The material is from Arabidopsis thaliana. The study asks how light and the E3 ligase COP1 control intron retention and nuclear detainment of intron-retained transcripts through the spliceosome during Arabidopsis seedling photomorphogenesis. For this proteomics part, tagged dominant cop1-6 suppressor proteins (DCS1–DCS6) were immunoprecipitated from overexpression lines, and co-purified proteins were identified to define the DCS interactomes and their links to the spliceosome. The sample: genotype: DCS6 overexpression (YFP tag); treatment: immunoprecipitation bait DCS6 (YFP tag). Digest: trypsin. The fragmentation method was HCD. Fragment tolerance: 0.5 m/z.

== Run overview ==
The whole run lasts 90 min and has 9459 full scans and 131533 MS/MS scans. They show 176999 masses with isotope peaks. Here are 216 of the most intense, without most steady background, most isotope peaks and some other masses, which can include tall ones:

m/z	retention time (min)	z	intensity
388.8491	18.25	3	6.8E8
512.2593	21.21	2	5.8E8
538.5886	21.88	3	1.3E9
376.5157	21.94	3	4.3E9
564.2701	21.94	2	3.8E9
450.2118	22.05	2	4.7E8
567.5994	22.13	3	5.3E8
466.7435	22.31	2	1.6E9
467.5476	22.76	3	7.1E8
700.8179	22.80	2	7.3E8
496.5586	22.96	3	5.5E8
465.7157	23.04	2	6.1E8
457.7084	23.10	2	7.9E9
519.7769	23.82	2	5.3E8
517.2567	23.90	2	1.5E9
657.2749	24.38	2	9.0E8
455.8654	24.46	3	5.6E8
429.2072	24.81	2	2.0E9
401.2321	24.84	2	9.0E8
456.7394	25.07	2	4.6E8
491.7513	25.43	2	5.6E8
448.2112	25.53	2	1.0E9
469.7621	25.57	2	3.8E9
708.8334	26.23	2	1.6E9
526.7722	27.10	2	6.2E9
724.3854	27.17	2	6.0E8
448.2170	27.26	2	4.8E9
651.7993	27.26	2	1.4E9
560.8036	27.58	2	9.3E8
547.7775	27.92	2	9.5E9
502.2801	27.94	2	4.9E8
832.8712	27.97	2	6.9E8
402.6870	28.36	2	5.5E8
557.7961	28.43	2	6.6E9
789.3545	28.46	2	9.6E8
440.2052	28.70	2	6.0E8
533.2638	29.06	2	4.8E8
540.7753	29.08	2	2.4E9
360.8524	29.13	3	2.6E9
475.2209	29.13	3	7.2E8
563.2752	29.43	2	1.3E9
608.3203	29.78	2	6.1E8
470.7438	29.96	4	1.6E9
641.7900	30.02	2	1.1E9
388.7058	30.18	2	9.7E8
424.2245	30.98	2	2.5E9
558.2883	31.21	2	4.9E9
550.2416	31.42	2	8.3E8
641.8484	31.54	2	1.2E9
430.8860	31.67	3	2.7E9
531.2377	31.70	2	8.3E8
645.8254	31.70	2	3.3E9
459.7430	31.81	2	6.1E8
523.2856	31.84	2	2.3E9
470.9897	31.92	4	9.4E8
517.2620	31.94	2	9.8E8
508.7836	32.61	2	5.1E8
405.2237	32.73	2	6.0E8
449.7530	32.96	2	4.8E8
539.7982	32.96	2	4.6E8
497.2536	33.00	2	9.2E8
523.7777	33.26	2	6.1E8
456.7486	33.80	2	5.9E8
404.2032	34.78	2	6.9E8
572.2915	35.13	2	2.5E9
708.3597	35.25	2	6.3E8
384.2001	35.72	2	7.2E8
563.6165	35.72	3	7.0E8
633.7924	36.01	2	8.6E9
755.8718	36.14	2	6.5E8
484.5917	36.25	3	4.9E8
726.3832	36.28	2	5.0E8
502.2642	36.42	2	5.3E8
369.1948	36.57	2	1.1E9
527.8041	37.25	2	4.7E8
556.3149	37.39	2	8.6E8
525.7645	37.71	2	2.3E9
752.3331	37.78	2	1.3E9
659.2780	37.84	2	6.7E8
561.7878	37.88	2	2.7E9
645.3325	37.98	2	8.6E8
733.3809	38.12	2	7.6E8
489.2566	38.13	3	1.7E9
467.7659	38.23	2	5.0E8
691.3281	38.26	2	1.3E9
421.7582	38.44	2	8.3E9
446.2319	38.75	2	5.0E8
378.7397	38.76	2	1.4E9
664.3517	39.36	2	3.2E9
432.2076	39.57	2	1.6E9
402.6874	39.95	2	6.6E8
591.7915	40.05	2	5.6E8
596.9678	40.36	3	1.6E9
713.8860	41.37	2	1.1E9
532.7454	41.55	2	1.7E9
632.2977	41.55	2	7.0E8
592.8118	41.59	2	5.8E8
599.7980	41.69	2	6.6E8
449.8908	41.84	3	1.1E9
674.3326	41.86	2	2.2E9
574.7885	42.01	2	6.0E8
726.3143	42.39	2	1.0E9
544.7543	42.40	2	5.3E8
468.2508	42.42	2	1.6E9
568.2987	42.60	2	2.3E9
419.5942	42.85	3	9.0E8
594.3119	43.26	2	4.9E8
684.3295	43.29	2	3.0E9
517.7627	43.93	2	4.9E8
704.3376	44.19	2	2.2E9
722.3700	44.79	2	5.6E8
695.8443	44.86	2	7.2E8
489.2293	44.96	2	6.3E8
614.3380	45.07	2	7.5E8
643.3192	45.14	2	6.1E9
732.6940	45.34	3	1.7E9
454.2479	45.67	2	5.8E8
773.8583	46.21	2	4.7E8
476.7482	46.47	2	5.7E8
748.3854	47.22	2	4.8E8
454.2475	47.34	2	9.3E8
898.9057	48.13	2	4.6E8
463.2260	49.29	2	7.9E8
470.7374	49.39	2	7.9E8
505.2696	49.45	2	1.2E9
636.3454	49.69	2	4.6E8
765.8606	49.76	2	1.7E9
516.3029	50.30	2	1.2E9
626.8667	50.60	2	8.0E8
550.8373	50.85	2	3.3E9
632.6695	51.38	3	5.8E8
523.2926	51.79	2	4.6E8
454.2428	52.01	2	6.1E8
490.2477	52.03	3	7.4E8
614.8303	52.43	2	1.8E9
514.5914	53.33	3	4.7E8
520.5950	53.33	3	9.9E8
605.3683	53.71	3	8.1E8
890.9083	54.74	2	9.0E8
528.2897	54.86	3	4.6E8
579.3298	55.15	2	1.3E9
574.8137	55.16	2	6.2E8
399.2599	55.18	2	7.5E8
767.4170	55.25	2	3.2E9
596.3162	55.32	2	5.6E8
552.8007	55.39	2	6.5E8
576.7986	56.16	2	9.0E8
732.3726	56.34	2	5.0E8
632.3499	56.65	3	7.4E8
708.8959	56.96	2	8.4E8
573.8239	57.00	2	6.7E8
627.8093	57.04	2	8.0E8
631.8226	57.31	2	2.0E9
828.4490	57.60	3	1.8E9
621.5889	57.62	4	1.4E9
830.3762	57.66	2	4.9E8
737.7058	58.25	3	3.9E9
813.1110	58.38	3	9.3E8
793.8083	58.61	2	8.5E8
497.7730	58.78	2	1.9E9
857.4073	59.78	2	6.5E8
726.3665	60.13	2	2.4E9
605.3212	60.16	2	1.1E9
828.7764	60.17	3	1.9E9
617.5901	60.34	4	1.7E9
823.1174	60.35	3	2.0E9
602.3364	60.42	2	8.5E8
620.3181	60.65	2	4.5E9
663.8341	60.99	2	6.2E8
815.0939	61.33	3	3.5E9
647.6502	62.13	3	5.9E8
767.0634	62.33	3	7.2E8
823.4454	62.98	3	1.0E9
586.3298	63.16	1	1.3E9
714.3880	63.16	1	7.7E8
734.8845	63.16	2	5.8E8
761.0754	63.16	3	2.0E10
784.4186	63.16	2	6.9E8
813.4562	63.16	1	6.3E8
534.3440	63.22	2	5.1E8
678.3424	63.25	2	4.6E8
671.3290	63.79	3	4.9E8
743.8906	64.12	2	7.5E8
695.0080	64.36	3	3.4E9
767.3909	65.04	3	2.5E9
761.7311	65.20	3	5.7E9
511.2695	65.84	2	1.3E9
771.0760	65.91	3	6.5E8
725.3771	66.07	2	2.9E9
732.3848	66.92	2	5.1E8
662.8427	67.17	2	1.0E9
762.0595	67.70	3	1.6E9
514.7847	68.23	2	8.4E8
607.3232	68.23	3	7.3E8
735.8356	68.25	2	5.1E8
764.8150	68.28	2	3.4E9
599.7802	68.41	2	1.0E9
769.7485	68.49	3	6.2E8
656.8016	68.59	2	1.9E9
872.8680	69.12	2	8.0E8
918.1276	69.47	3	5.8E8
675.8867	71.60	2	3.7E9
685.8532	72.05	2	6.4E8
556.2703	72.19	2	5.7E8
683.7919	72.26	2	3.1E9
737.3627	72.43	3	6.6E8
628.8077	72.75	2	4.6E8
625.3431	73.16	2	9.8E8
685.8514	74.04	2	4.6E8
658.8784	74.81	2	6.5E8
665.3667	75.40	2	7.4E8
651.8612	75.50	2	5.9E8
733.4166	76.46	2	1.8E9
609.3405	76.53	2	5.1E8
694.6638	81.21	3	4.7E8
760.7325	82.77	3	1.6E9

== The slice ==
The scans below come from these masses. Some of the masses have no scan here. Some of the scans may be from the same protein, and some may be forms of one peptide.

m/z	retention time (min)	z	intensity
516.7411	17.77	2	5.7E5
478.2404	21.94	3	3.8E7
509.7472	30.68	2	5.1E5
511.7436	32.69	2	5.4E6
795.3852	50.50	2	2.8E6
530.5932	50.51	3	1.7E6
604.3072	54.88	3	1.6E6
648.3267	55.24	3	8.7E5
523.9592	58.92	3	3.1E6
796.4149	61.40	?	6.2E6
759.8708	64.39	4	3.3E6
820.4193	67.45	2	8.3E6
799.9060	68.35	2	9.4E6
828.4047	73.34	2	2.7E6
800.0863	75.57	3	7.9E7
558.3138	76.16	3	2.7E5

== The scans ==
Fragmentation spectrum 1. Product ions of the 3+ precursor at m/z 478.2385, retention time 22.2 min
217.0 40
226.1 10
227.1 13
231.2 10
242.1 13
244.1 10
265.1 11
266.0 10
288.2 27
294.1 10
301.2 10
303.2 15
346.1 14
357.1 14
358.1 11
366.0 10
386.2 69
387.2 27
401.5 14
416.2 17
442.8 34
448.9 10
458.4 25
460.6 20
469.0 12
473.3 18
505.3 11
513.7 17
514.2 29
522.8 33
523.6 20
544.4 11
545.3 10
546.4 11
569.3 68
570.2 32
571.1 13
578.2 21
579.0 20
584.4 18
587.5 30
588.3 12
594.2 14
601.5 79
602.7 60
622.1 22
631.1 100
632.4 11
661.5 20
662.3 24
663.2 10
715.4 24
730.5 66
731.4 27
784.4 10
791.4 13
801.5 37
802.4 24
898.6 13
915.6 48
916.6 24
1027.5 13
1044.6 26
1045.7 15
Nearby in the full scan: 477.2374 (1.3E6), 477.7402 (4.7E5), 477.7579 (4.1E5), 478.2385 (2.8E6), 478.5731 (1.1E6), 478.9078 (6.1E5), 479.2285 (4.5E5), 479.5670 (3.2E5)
Sequence: ATSEENAEGQIRK (99%)
Protein: Uncharacterized protein At3g49140 (At3g49140, Q0WMN5)
Ion assignments: 631.1 y11 2+ | 601.5 y5 | 730.5 y6 | 915.6 y8 | 801.5 y7 | 522.8 y9 2+ | 587.5 y10 2+ | 731.4 y6 isotope | 1044.6 y9 | 458.4 y8 2+ | 916.6 y8 isotope | 802.4 y7 isotope | 303.2 y2 | 1045.7 y9 isotope | 401.5 y7 2+ | 1027.5 y9-NH3 | 242.1 b3-H2O | 544.4 y4 | 301.2 y5 2+ | 366.0 y6 2+ | 784.4 y7-NH3

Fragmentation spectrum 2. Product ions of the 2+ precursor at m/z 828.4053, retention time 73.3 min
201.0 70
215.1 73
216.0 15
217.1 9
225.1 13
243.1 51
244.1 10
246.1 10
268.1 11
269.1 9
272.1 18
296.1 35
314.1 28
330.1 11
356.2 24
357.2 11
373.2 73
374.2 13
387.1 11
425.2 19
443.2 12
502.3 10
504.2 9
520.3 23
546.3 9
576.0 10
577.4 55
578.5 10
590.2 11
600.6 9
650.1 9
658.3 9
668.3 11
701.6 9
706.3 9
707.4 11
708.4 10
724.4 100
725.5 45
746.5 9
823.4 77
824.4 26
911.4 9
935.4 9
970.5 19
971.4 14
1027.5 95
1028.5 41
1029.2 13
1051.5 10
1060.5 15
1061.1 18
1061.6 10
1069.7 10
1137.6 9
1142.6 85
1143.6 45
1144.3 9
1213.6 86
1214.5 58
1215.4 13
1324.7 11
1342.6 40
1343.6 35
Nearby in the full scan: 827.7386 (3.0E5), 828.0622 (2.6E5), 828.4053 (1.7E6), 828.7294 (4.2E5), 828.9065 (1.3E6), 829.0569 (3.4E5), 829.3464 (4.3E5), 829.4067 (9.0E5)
Sequence: ELAEADGFVFGFPTR (99%)
Protein: NAD(P)H dehydrogenase (quinone) FQR1 (FQR1, Q9LSQ5)
Ion assignments: 724.4 y6 | 1027.5 y9 | 1213.6 y11 | 1142.6 y10 | 823.4 y7 | 373.2 y3 | 215.1 a2 | 1214.5 y11 isotope | 577.4 y5 | 243.1 b2 | 1143.6 y10 isotope | 725.5 y6 isotope | 1028.5 y9 isotope | 1342.6 y12 | 296.1 b3-H2O | 1343.6 y12 isotope | 314.1 b3 | 824.4 y7 isotope | 356.2 y3-NH3 | 520.3 y4 | 425.2 b4-H2O | 970.5 y8 | 971.4 y8 isotope | 374.2 y3 isotope | 225.1 b2-H2O | 443.2 b4 | 707.4 y6-NH3 or y13 2+ | 668.3 b7-H2O | 502.3 y4-H2O | 578.5 y5 isotope | 706.3 y6-H2O | 658.3 a7

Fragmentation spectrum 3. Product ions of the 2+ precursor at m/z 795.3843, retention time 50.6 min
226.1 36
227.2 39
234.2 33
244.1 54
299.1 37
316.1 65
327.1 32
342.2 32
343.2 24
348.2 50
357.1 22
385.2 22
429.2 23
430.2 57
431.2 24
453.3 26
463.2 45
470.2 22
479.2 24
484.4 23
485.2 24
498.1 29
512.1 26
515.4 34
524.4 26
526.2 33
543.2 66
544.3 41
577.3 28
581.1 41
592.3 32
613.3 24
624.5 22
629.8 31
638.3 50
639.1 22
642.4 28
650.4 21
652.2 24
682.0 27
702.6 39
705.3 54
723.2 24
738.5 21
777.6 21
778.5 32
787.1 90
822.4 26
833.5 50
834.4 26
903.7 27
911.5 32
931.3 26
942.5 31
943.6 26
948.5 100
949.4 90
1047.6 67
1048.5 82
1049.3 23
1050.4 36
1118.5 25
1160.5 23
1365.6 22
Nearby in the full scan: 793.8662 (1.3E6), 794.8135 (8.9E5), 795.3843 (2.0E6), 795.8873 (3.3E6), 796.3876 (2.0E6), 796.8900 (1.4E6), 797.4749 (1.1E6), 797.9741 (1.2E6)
Sequence: DAENLVDKLEDNSK (99%)
Protein: Uncharacterized protein At3g49140 (At3g49140, Q0WMN5)
Ion assignments: 948.5 y8 | 1047.6 y9 | 543.2 b5 | 316.1 b3 | 430.2 b4 | 705.3 y6 | 833.5 y7 | 348.2 y3 | 463.2 y4 | 581.1 y10 2+ | 702.6 y12 2+ | 234.2 y2 | 526.2 b5-NH3 | 592.3 y5 | 642.4 b6 | 524.4 y9 2+ | 834.4 y7 isotope | 1160.5 y10

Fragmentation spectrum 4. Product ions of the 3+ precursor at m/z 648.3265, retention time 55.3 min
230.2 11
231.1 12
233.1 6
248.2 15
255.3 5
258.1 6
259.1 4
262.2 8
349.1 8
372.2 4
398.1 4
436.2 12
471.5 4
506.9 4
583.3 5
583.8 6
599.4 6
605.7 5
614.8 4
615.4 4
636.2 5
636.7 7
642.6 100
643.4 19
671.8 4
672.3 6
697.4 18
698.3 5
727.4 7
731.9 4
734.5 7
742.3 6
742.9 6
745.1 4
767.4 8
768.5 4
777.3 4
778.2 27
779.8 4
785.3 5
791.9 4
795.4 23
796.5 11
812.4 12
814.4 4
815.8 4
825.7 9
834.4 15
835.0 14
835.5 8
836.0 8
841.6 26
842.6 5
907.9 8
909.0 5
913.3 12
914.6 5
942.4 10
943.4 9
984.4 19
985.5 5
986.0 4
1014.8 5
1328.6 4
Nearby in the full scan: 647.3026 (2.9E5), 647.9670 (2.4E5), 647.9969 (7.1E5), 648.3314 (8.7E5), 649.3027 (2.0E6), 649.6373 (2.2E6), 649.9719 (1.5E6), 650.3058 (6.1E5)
Sequence: QFIARPVFATDNFSSDK (99%)
Protein: Bms1-type G domain-containing protein (AN1_LOCUS3667, A0A654EGI8)
Ion assignments: 642.6 precursor-H2O 3+ | 778.2 y14 2+ | 841.6 b15 2+ | 795.4 b7-NH3 or y7-NH3 | 984.4 y9 | 697.4 y6 | 834.4 y15 2+ | 248.2 a2 | 913.3 y8 | 812.4 y7 | 436.2 y4 | 825.7 y15-H2O 2+ or y15-NH3 2+ | 349.1 y3 | 262.2 y2 | 907.9 y16 2+ | 742.3 y13 2+ | 258.1 b2-H2O | 599.4 b5-NH3 | 583.3 y5 | 985.5 y9 isotope | 698.3 y6 isotope | 372.2 b3-NH3

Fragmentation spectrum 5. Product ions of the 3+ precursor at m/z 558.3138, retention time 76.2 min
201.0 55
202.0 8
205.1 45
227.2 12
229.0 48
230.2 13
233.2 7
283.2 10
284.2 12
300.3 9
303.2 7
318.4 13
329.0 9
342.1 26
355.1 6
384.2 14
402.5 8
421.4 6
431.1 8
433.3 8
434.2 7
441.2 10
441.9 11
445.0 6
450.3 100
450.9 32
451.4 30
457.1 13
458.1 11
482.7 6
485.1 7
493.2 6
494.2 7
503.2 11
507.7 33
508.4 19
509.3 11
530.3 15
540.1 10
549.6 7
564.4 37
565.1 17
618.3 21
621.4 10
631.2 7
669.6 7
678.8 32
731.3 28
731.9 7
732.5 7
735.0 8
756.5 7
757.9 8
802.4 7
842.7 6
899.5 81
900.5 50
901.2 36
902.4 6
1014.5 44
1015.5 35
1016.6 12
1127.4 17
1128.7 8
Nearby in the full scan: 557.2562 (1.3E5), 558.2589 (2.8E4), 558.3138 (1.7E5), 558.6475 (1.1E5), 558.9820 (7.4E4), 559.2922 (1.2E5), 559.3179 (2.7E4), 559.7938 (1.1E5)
Sequence: GFLDIIDPALDTVKR (99%)
Protein: Protein high chlorophyll fluorescent 107 (HCF107, Q8RWG2)
Ion assignments: 450.3 y8 2+ | 899.5 y8 | 900.5 y8 isotope | 205.1 b2 | 1014.5 y9 | 564.4 y10 2+ | 1015.5 y9 isotope | 507.7 y9 2+ | 678.8 y12 2+ | 731.3 y6 | 618.3 y5 | 384.2 y3-H2O | 503.2 y4 | 441.2 y8-H2O 2+ | 735.0 y13 2+ | 433.3 b4 | 802.4 y7 | 756.5 b7-H2O | 303.2 y2

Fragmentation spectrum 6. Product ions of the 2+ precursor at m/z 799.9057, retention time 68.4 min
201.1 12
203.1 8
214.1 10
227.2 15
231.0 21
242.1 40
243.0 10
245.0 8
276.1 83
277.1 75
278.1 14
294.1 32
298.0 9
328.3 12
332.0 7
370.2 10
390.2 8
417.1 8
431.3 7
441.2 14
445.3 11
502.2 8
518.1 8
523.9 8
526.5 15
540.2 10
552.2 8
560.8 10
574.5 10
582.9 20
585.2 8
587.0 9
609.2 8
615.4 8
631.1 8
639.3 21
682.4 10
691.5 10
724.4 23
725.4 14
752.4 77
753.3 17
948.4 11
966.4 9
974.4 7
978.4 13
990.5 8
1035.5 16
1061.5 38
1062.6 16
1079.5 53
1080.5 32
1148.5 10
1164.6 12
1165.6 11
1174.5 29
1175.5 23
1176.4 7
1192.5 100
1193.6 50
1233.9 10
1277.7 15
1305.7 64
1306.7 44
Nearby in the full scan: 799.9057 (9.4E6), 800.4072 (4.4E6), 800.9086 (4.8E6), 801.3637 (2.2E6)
Sequence: ISDEVAHPETLLQF (99%)
Protein: MLP-like protein 34 (MLP34, Q9SSK7)
Ion assignments: 1192.5 b11 | 276.1 y2-H2O | 752.4 b7 | 1305.7 b12 | 1079.5 b10 | 1193.6 b11 isotope | 1306.7 b12 isotope | 1061.5 b10-H2O | 294.1 y2 | 1080.5 b10 isotope | 1174.5 b11-H2O | 724.4 a7 | 1175.5 b11-H2O isotope | 753.3 b7 isotope | 1062.6 b10-H2O isotope | 1277.7 a12 | 978.4 b9 | 201.1 b2 | 1164.6 a11 | 445.3 b4 | 540.2 b10 2+ | 298.0 b3-H2O | 615.4 b6 | 390.2 y3-NH3 | 417.1 a4 | 502.2 y4-H2O

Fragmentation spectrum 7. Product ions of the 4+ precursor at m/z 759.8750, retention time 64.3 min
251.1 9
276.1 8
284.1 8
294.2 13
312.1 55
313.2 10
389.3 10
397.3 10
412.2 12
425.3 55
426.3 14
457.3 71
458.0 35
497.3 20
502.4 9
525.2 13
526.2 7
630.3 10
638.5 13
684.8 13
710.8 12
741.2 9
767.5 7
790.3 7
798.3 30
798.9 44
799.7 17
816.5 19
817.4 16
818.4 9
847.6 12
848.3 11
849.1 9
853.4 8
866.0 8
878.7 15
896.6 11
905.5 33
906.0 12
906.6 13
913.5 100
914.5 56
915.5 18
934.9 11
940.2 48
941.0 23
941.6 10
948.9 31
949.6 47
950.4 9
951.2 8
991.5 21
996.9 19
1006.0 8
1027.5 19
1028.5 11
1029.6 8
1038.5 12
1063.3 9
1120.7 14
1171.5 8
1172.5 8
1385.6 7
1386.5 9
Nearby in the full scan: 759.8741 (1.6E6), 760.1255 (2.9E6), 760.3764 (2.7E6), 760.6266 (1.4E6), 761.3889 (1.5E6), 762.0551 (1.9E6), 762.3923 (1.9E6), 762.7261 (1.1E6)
Sequence: SSHLPLTEYDHSLDVDSLNPGEQILEK (99%)
Protein: Hexokinase-2 (HXK2, P93834)
Ion assignments: 913.5 y8 | 457.3 y8 2+ | 914.5 y8 isotope | 425.3 b4 | 312.1 b3 | 940.2 b17-H2O 2+ | 905.5 b16 2+ | 948.9 b17 2+ | 798.3 b14 2+ | 1027.5 y9 | 816.5 y7 | 426.3 b4 isotope | 684.8 b12 2+ | 294.2 b3-H2O | 630.3 y5 | 397.3 a4 | 389.3 y3 | 741.2 b13 2+ or b20 3+ | 502.4 y4 | 284.1 a3 | 276.1 y2

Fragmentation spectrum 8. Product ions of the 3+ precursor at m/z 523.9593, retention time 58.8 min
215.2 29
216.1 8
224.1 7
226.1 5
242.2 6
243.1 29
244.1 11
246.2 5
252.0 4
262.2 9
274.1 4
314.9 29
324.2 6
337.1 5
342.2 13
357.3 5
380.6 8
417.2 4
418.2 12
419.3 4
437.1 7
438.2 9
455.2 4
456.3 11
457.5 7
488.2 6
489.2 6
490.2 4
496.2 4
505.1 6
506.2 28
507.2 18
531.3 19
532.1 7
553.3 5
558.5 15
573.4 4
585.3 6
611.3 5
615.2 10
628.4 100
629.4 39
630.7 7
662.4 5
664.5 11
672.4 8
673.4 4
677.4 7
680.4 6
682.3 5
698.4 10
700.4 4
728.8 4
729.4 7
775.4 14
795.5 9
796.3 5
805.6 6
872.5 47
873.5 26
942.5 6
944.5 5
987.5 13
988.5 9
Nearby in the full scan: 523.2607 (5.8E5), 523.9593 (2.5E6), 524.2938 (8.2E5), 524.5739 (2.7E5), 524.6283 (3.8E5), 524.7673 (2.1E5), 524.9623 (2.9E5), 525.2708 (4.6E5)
Sequence: IEVLKDPFPLNER (99%)
Protein: Bms1-type G domain-containing protein (AN1_LOCUS3667, A0A654EGI8)
Ion assignments: 628.4 y5 | 872.5 y7 | 629.4 y5 isotope | 243.1 b2 | 215.2 a2 | 314.9 y5 2+ | 873.5 y7 isotope | 531.3 y4 | 558.5 y9 2+ | 775.4 y6 | 987.5 y8 | 342.2 b3 | 418.2 y3 | 664.5 y11 2+ | 698.4 b6 or b12 2+ | 615.2 y10 2+ | 988.5 y8 isotope | 795.5 b7 | 532.1 y4 isotope | 680.4 b6-H2O | 324.2 b3-H2O | 942.5 b8 | 611.3 y5-NH3 | 796.3 b7 isotope | 455.2 b4 | 728.8 y12 2+ | 419.3 y3 isotope

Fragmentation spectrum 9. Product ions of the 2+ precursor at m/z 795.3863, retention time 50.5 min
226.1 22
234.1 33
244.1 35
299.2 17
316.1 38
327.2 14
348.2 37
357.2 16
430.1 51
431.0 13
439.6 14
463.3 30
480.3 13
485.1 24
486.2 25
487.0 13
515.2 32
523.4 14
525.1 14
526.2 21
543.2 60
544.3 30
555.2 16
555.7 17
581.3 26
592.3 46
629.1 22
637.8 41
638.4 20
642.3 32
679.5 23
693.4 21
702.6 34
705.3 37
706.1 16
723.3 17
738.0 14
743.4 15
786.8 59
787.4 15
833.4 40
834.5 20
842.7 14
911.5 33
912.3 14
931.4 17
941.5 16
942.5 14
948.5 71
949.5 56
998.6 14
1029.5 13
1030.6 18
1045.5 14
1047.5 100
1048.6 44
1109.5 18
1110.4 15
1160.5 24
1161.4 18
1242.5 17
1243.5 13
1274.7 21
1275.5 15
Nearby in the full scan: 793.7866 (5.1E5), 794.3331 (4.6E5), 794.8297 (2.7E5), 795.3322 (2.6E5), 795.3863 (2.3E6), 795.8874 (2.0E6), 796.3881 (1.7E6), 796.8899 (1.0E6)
The same precursor as scan 3 and at about the same time. The peaks in common include scan 3's y4, y5, y6, y7, y8, y9, y10 and y12 2+.
Sequence: DAENLVDKLEDNSK (99%)
Protein: Uncharacterized protein At3g49140 (At3g49140, Q0WMN5)
Ion assignments: 1047.5 y9 | 948.5 y8 | 543.2 b5 | 786.8 precursor-H2O 2+ | 430.1 b4 | 592.3 y5 | 1048.6 y9 isotope | 637.8 y11 2+ | 833.4 y7 | 316.1 b3 | 348.2 y3 | 705.3 y6 | 702.6 y12 2+ | 234.1 y2 | 642.3 b6 | 463.3 y4 | 1160.5 y10 | 526.2 b5-NH3 | 1274.7 y11 | 834.5 y7 isotope | 1161.4 y10 isotope | 1109.5 b10-H2O | 1242.5 b11 | 1110.4 b10-H2O isotope | 998.6 b9 | 738.0 y13 2+ | 1029.5 y9-H2O | 1243.5 b11 isotope | 431.0 b4 isotope

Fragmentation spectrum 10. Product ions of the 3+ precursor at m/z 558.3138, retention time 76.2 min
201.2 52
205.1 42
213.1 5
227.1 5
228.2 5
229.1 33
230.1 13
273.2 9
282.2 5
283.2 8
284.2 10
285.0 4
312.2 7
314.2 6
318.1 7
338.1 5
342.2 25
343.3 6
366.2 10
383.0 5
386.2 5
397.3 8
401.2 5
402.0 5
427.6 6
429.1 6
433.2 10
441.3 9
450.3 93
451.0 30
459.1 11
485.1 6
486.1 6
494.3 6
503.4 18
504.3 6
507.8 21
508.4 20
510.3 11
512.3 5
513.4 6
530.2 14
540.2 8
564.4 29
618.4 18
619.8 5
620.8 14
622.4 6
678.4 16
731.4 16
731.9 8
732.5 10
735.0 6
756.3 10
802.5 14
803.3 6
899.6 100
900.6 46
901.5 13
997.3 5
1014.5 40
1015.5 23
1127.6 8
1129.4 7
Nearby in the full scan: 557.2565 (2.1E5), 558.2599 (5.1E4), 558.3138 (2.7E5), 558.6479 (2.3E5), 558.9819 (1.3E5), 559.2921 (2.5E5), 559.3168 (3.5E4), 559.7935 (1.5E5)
The same precursor as scan 5 and at about the same time. Shared peaks include scan 5's y7, y8, y8 2+, y9, y9 2+, y10 2+, y12 2+ and y13 2+.
Sequence: GFLDIIDPALDTVKR (99%)
Protein: Protein high chlorophyll fluorescent 107 (HCF107, Q8RWG2)
Ion assignments: 899.6 y8 | 450.3 y8 2+ | 900.6 y8 isotope | 205.1 b2 | 1014.5 y9 | 564.4 y10 2+ | 1015.5 y9 isotope | 507.8 y9 2+ | 618.4 y5 | 503.4 y4 | 731.4 y6 | 678.4 y12 2+ | 620.8 y11 2+ | 802.5 y7 | 366.2 y6 2+ | 433.2 b4 | 441.3 y8-H2O 2+ | 1127.6 y10 | 318.1 b3 | 504.3 y4 isotope | 735.0 y13 2+ | 402.0 y7 2+

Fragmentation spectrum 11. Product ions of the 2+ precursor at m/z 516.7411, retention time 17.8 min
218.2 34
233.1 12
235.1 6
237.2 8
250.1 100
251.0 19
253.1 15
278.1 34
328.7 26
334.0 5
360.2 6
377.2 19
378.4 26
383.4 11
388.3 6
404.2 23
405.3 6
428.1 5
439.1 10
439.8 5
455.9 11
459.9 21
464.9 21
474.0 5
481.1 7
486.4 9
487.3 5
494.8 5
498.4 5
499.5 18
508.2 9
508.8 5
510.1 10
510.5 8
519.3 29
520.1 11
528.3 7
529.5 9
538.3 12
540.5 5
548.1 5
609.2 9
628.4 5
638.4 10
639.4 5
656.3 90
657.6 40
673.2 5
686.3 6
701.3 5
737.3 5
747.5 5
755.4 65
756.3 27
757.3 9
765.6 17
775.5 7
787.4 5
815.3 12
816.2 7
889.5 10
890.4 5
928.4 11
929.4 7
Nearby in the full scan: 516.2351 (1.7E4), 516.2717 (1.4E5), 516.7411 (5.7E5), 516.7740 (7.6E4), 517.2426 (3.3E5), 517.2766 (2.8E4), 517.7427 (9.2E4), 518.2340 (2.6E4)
Sequence: NYVHDGEAK (99%)
Protein: MLP-like protein 34 (MLP34, Q9SSK7) (or a close relative)
Ion assignments: 250.1 a2 | 656.3 y6 | 755.4 y7 | 218.2 y2 | 278.1 b2 | 519.3 y5 | 756.3 y7 isotope | 378.4 y7 2+ | 328.7 y6 2+ | 404.2 y4 | 459.9 y8 2+ | 377.2 b3 | 815.3 b7 | 520.1 y5 isotope | 816.2 b7 isotope | 360.2 b3-NH3 | 405.3 y4 isotope | 686.3 b6 | 737.3 y7-H2O | 787.4 a7

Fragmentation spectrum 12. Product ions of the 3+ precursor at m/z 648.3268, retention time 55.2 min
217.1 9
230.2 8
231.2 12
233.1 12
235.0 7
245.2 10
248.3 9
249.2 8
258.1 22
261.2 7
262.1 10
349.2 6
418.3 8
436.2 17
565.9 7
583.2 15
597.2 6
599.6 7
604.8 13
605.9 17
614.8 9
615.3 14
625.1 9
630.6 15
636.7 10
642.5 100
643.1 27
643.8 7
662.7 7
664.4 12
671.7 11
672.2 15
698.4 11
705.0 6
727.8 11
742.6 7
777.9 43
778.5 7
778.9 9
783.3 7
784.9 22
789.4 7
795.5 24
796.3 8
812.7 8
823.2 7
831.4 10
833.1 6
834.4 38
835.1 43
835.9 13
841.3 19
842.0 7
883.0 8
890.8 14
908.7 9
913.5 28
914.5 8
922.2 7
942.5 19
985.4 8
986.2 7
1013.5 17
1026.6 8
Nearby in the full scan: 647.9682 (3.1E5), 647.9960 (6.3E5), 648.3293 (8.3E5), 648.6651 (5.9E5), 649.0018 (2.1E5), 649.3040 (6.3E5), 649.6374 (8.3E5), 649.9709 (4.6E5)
The same precursor as scan 4 and at about the same time. The peaks in common include that scan's b15 2+, y2, y4, y5, y8, y13 2+, y14 2+ and y15 2+.
Sequence: QFIARPVFATDNFSSDK (99%)
Protein: Bms1-type G domain-containing protein (AN1_LOCUS3667, A0A654EGI8)
Ion assignments: 642.5 precursor-H2O 3+ | 777.9 y14 2+ | 834.4 y15 2+ | 913.5 y8 | 258.1 b2-H2O | 841.3 b15 2+ | 436.2 y4 | 605.9 y16 3+ | 583.2 y5 | 664.4 y12 2+ | 262.1 y2 | 614.8 b11-H2O 2+ | 248.3 a2 | 914.5 y8 isotope | 742.6 y13 2+

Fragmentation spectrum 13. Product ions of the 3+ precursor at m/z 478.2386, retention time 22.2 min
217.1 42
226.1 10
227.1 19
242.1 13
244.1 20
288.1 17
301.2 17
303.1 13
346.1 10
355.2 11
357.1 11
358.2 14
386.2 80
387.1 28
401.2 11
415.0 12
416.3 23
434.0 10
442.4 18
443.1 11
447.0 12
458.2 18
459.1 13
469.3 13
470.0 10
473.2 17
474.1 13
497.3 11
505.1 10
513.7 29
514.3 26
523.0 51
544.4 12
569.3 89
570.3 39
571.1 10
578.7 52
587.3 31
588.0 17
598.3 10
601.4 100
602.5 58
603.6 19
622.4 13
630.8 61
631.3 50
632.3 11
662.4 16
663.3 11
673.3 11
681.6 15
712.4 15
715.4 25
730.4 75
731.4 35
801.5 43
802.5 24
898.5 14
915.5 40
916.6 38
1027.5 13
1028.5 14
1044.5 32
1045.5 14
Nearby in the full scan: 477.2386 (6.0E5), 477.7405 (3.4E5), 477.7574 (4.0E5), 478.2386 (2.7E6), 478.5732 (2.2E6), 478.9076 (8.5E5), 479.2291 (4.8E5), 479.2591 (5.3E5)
Same precursor as scan 1 and at about the same time. Shared peaks include scan 1's y7, y7 2+, y8, y8 2+, y9, y9 2+, y10 2+ and y11 2+.
Sequence: ATSEENAEGQIRK (99%)
Protein: Uncharacterized protein At3g49140 (At3g49140, Q0WMN5)
Ion assignments: 601.4 y5 | 730.4 y6 | 630.8 y11 2+ | 523.0 y9 2+ | 801.5 y7 | 915.5 y8 | 731.4 y6 isotope | 1044.5 y9 | 587.3 y10 2+ | 802.5 y7 isotope | 416.3 y3 | 458.2 y8 2+ | 301.2 y5 2+ | 681.6 y12 2+ | 712.4 y6-H2O | 1045.5 y9 isotope | 898.5 y8-NH3 | 303.1 y2 | 1027.5 y9-NH3 | 242.1 b3-H2O | 544.4 y4 | 401.2 y7 2+

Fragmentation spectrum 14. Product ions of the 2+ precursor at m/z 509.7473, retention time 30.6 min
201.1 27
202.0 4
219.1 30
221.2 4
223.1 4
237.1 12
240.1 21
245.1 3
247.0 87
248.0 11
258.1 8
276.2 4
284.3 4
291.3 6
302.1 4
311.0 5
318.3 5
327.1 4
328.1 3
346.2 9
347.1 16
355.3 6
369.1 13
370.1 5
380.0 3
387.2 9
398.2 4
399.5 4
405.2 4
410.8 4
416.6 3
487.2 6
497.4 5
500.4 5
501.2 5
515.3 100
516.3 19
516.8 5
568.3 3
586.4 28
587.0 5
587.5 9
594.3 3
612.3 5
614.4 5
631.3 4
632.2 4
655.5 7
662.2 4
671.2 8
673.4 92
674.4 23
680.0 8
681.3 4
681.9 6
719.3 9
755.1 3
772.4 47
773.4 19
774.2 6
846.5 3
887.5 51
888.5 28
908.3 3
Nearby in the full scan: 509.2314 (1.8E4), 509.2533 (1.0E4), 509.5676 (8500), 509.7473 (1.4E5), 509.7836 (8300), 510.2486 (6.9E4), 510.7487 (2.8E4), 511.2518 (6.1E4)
Sequence: MDVSAPAAEK (99%)
Protein: Uncharacterized protein At4g26450 (At4g26450, P0CB21)
Ion assignments: 515.3 y5 | 673.4 y7 | 247.0 b2 | 887.5 y9 | 772.4 y8 | 219.1 a2 | 888.5 y9 isotope | 586.4 y6 | 674.4 y7 isotope | 773.4 y8 isotope | 516.3 y5 isotope | 347.1 y3 | 346.2 b3 | 276.2 y2 | 405.2 a4 | 568.3 y6-H2O

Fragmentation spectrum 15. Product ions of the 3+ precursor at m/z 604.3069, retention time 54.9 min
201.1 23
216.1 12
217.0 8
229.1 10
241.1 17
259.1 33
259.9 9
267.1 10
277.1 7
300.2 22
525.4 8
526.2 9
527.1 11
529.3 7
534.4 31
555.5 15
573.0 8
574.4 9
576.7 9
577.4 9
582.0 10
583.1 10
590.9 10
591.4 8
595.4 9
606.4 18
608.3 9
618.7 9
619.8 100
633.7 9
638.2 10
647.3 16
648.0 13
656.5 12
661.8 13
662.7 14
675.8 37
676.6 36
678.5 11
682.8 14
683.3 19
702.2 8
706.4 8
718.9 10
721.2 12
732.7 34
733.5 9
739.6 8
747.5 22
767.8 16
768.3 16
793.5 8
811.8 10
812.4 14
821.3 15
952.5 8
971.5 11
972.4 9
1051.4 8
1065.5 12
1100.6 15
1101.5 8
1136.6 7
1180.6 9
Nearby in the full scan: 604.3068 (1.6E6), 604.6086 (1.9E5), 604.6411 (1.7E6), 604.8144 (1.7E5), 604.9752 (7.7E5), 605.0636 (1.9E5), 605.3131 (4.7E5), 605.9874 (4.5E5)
Sequence: AVEVSKEIDEHLLAEE (99%)
Protein: MLP-like protein 34 (MLP34, Q9SSK7)
Ion assignments: 619.8 b11 2+ | 675.8 b12 2+ | 732.7 b13 2+ | 259.1 y2-H2O | 534.4 y9 2+ | 300.2 b3 | 767.8 b14 2+ | 1100.6 b10 | 555.5 b15 3+ | 821.3 y14 2+ | 971.5 b9 | 574.4 y5 | 1101.5 b10 isotope | 277.1 y2

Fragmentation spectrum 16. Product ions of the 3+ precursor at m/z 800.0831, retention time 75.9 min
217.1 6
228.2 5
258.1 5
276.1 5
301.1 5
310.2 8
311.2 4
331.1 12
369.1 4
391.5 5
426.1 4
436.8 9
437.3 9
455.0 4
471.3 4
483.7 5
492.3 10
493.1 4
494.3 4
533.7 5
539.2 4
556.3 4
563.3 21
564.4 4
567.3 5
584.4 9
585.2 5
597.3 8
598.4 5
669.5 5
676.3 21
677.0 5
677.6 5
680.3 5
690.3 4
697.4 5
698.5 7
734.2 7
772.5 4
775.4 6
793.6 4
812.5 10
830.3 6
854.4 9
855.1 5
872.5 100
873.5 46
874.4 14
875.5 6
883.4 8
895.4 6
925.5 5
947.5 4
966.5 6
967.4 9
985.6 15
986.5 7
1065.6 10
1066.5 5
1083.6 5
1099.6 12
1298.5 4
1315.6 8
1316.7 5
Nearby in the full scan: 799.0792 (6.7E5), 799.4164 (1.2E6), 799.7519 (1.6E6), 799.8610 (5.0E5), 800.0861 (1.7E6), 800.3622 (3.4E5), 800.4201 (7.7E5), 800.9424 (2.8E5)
Sequence: AVGENILDATVSENLPVLATDEK (99%)
Protein: UPF0603 protein At1g54780, chloroplastic (At1g54780, Q9ZVL6)
Ion assignments: 872.5 y8 | 873.5 y8 isotope | 563.3 y5 | 676.3 y6 | 985.6 y9 | 1099.6 y10 | 492.3 y4 | 1065.6 b11-H2O | 812.5 b16 2+ or b8 | 436.8 y8 2+ | 584.4 b6 | 1315.6 y12 | 883.4 b9 | 986.5 y9 isotope | 966.5 b10-H2O | 775.4 y7 | 1316.7 y12 isotope | 1083.6 b11 | 567.3 b6-NH3 | 697.4 b7 | 228.2 b3 | 276.1 y2 | 258.1 y2-H2O | 680.3 b7-NH3 | 471.3 b5 | 556.3 a6 | 493.1 y4 isotope | 564.4 y5 isotope

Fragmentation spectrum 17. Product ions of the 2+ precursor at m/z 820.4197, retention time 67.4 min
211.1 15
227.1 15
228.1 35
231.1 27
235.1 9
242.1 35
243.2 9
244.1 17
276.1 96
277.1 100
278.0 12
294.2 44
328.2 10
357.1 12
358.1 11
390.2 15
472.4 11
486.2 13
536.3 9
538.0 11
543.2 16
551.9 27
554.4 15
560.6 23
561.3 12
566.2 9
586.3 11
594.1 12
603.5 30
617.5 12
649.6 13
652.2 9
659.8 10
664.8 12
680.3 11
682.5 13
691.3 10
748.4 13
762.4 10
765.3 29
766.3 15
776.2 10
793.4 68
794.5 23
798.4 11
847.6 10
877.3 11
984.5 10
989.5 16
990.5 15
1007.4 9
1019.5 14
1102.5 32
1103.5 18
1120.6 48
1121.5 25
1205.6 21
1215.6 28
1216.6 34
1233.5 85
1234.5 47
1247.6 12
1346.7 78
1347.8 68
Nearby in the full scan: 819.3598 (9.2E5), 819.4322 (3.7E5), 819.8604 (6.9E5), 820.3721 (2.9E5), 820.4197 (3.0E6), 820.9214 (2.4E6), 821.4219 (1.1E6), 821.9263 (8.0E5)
Sequence: INEEVAHPETLLQF (99%)
Protein: MLP-like protein 34 (MLP34, Q9SSK7)
Ion assignments: 276.1 y2-H2O | 1233.5 b11 | 1346.7 b12 | 793.4 b7 | 1347.8 b12 isotope | 1120.6 b10 | 1234.5 b11 isotope | 294.2 y2 | 228.1 b2 | 1216.6 b11-NH3 | 1102.5 b10-H2O | 765.3 a7 | 1215.6 b11-H2O | 1121.5 b10 isotope | 794.5 b7 isotope | 1205.6 a11 | 390.2 y3-NH3 | 211.1 b2-NH3 | 1019.5 b9 | 486.2 b4 | 357.1 b3 | 847.6 y7 | 984.5 y8

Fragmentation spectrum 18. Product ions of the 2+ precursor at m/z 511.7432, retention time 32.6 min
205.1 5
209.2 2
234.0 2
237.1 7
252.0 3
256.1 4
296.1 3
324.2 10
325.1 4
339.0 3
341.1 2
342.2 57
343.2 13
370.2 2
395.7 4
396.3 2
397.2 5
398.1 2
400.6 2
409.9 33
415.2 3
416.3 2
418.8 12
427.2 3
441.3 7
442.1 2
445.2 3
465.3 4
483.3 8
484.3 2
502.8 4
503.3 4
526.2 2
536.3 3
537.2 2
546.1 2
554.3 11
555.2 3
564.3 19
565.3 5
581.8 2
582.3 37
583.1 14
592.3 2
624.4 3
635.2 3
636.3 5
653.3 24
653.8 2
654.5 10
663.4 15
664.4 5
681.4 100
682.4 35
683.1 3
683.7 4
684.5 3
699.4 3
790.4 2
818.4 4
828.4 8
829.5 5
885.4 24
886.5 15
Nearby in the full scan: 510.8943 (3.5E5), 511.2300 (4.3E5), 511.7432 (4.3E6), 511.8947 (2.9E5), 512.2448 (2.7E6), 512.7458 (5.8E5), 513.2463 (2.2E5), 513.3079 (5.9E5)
Sequence: HGGSGSVVHW (99%)
Protein: MLP-like protein 34 (MLP34, Q9SSK7)
Ion assignments: 681.4 b8 | 342.2 y2 | 582.3 b7 | 682.4 b8 isotope | 409.9 b9 2+ | 653.3 a8 | 885.4 y9 | 564.3 b7-H2O | 886.5 y9 isotope | 663.4 b8-H2O | 583.1 b7 isotope | 554.3 a7 | 324.2 y2-H2O | 828.4 y8 | 483.3 b6 | 441.3 y3 | 829.5 y8 isotope | 205.1 y1 | 664.4 b8-H2O isotope | 565.3 b7-H2O isotope | 818.4 b9 | 465.3 b6-H2O | 396.3 b5 | 442.1 y3 isotope | 790.4 a9 | 234.0 b3-H2O | 484.3 b6 isotope

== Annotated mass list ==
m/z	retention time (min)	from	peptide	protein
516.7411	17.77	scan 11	NYVHDGEAK	MLP34 (or a close relative)
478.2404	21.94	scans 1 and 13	ATSEENAEGQIRK	At3g49140
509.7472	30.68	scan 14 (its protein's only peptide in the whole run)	MDVSAPAAEK	At4g26450 (rests on one peptide)
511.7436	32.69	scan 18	HGGSGSVVHW	MLP34
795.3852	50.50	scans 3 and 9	DAENLVDKLEDNSK	At3g49140
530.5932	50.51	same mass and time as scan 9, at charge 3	DAENLVDKLEDNSK	At3g49140
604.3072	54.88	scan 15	AVEVSKEIDEHLLAEE	MLP34
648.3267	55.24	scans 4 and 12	QFIARPVFATDNFSSDK	Bms1-type G domain-containing protein (A0A654EGI8)
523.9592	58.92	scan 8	IEVLKDPFPLNER	Bms1-type G domain-containing protein (A0A654EGI8)
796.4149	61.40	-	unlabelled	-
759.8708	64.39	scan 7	SSHLPLTEYDHSLDVDSLNPGEQILEK	HXK2
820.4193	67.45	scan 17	INEEVAHPETLLQF	MLP34
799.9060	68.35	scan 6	ISDEVAHPETLLQF	MLP34
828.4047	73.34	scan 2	ELAEADGFVFGFPTR	FQR1
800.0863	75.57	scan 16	AVGENILDATVSENLPVLATDEK	At1g54780
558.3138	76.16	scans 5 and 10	GFLDIIDPALDTVKR	HCF107

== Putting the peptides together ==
- Scans 1, 3, 9 and 13: 2 peptides of Uncharacterized protein At3g49140 (At3g49140, Q0WMN5). These scans cover residues 336-349 and 472-484 of its 499 residues.
- Scans 4, 8 and 12: 2 peptides of Bms1-type G domain-containing protein (AN1_LOCUS3667, A0A654EGI8). These scans cover residues 303-315 and 628-644 of its 794 residues.
- Scans 6, 11, 15, 17 and 18: 5 peptides of MLP-like protein 34 (MLP34, Q9SSK7). These scans cover residues 65-73, 131-144, 271-280 and 287-316 of its 316 residues. 1 of the peptides could also come from a close relative.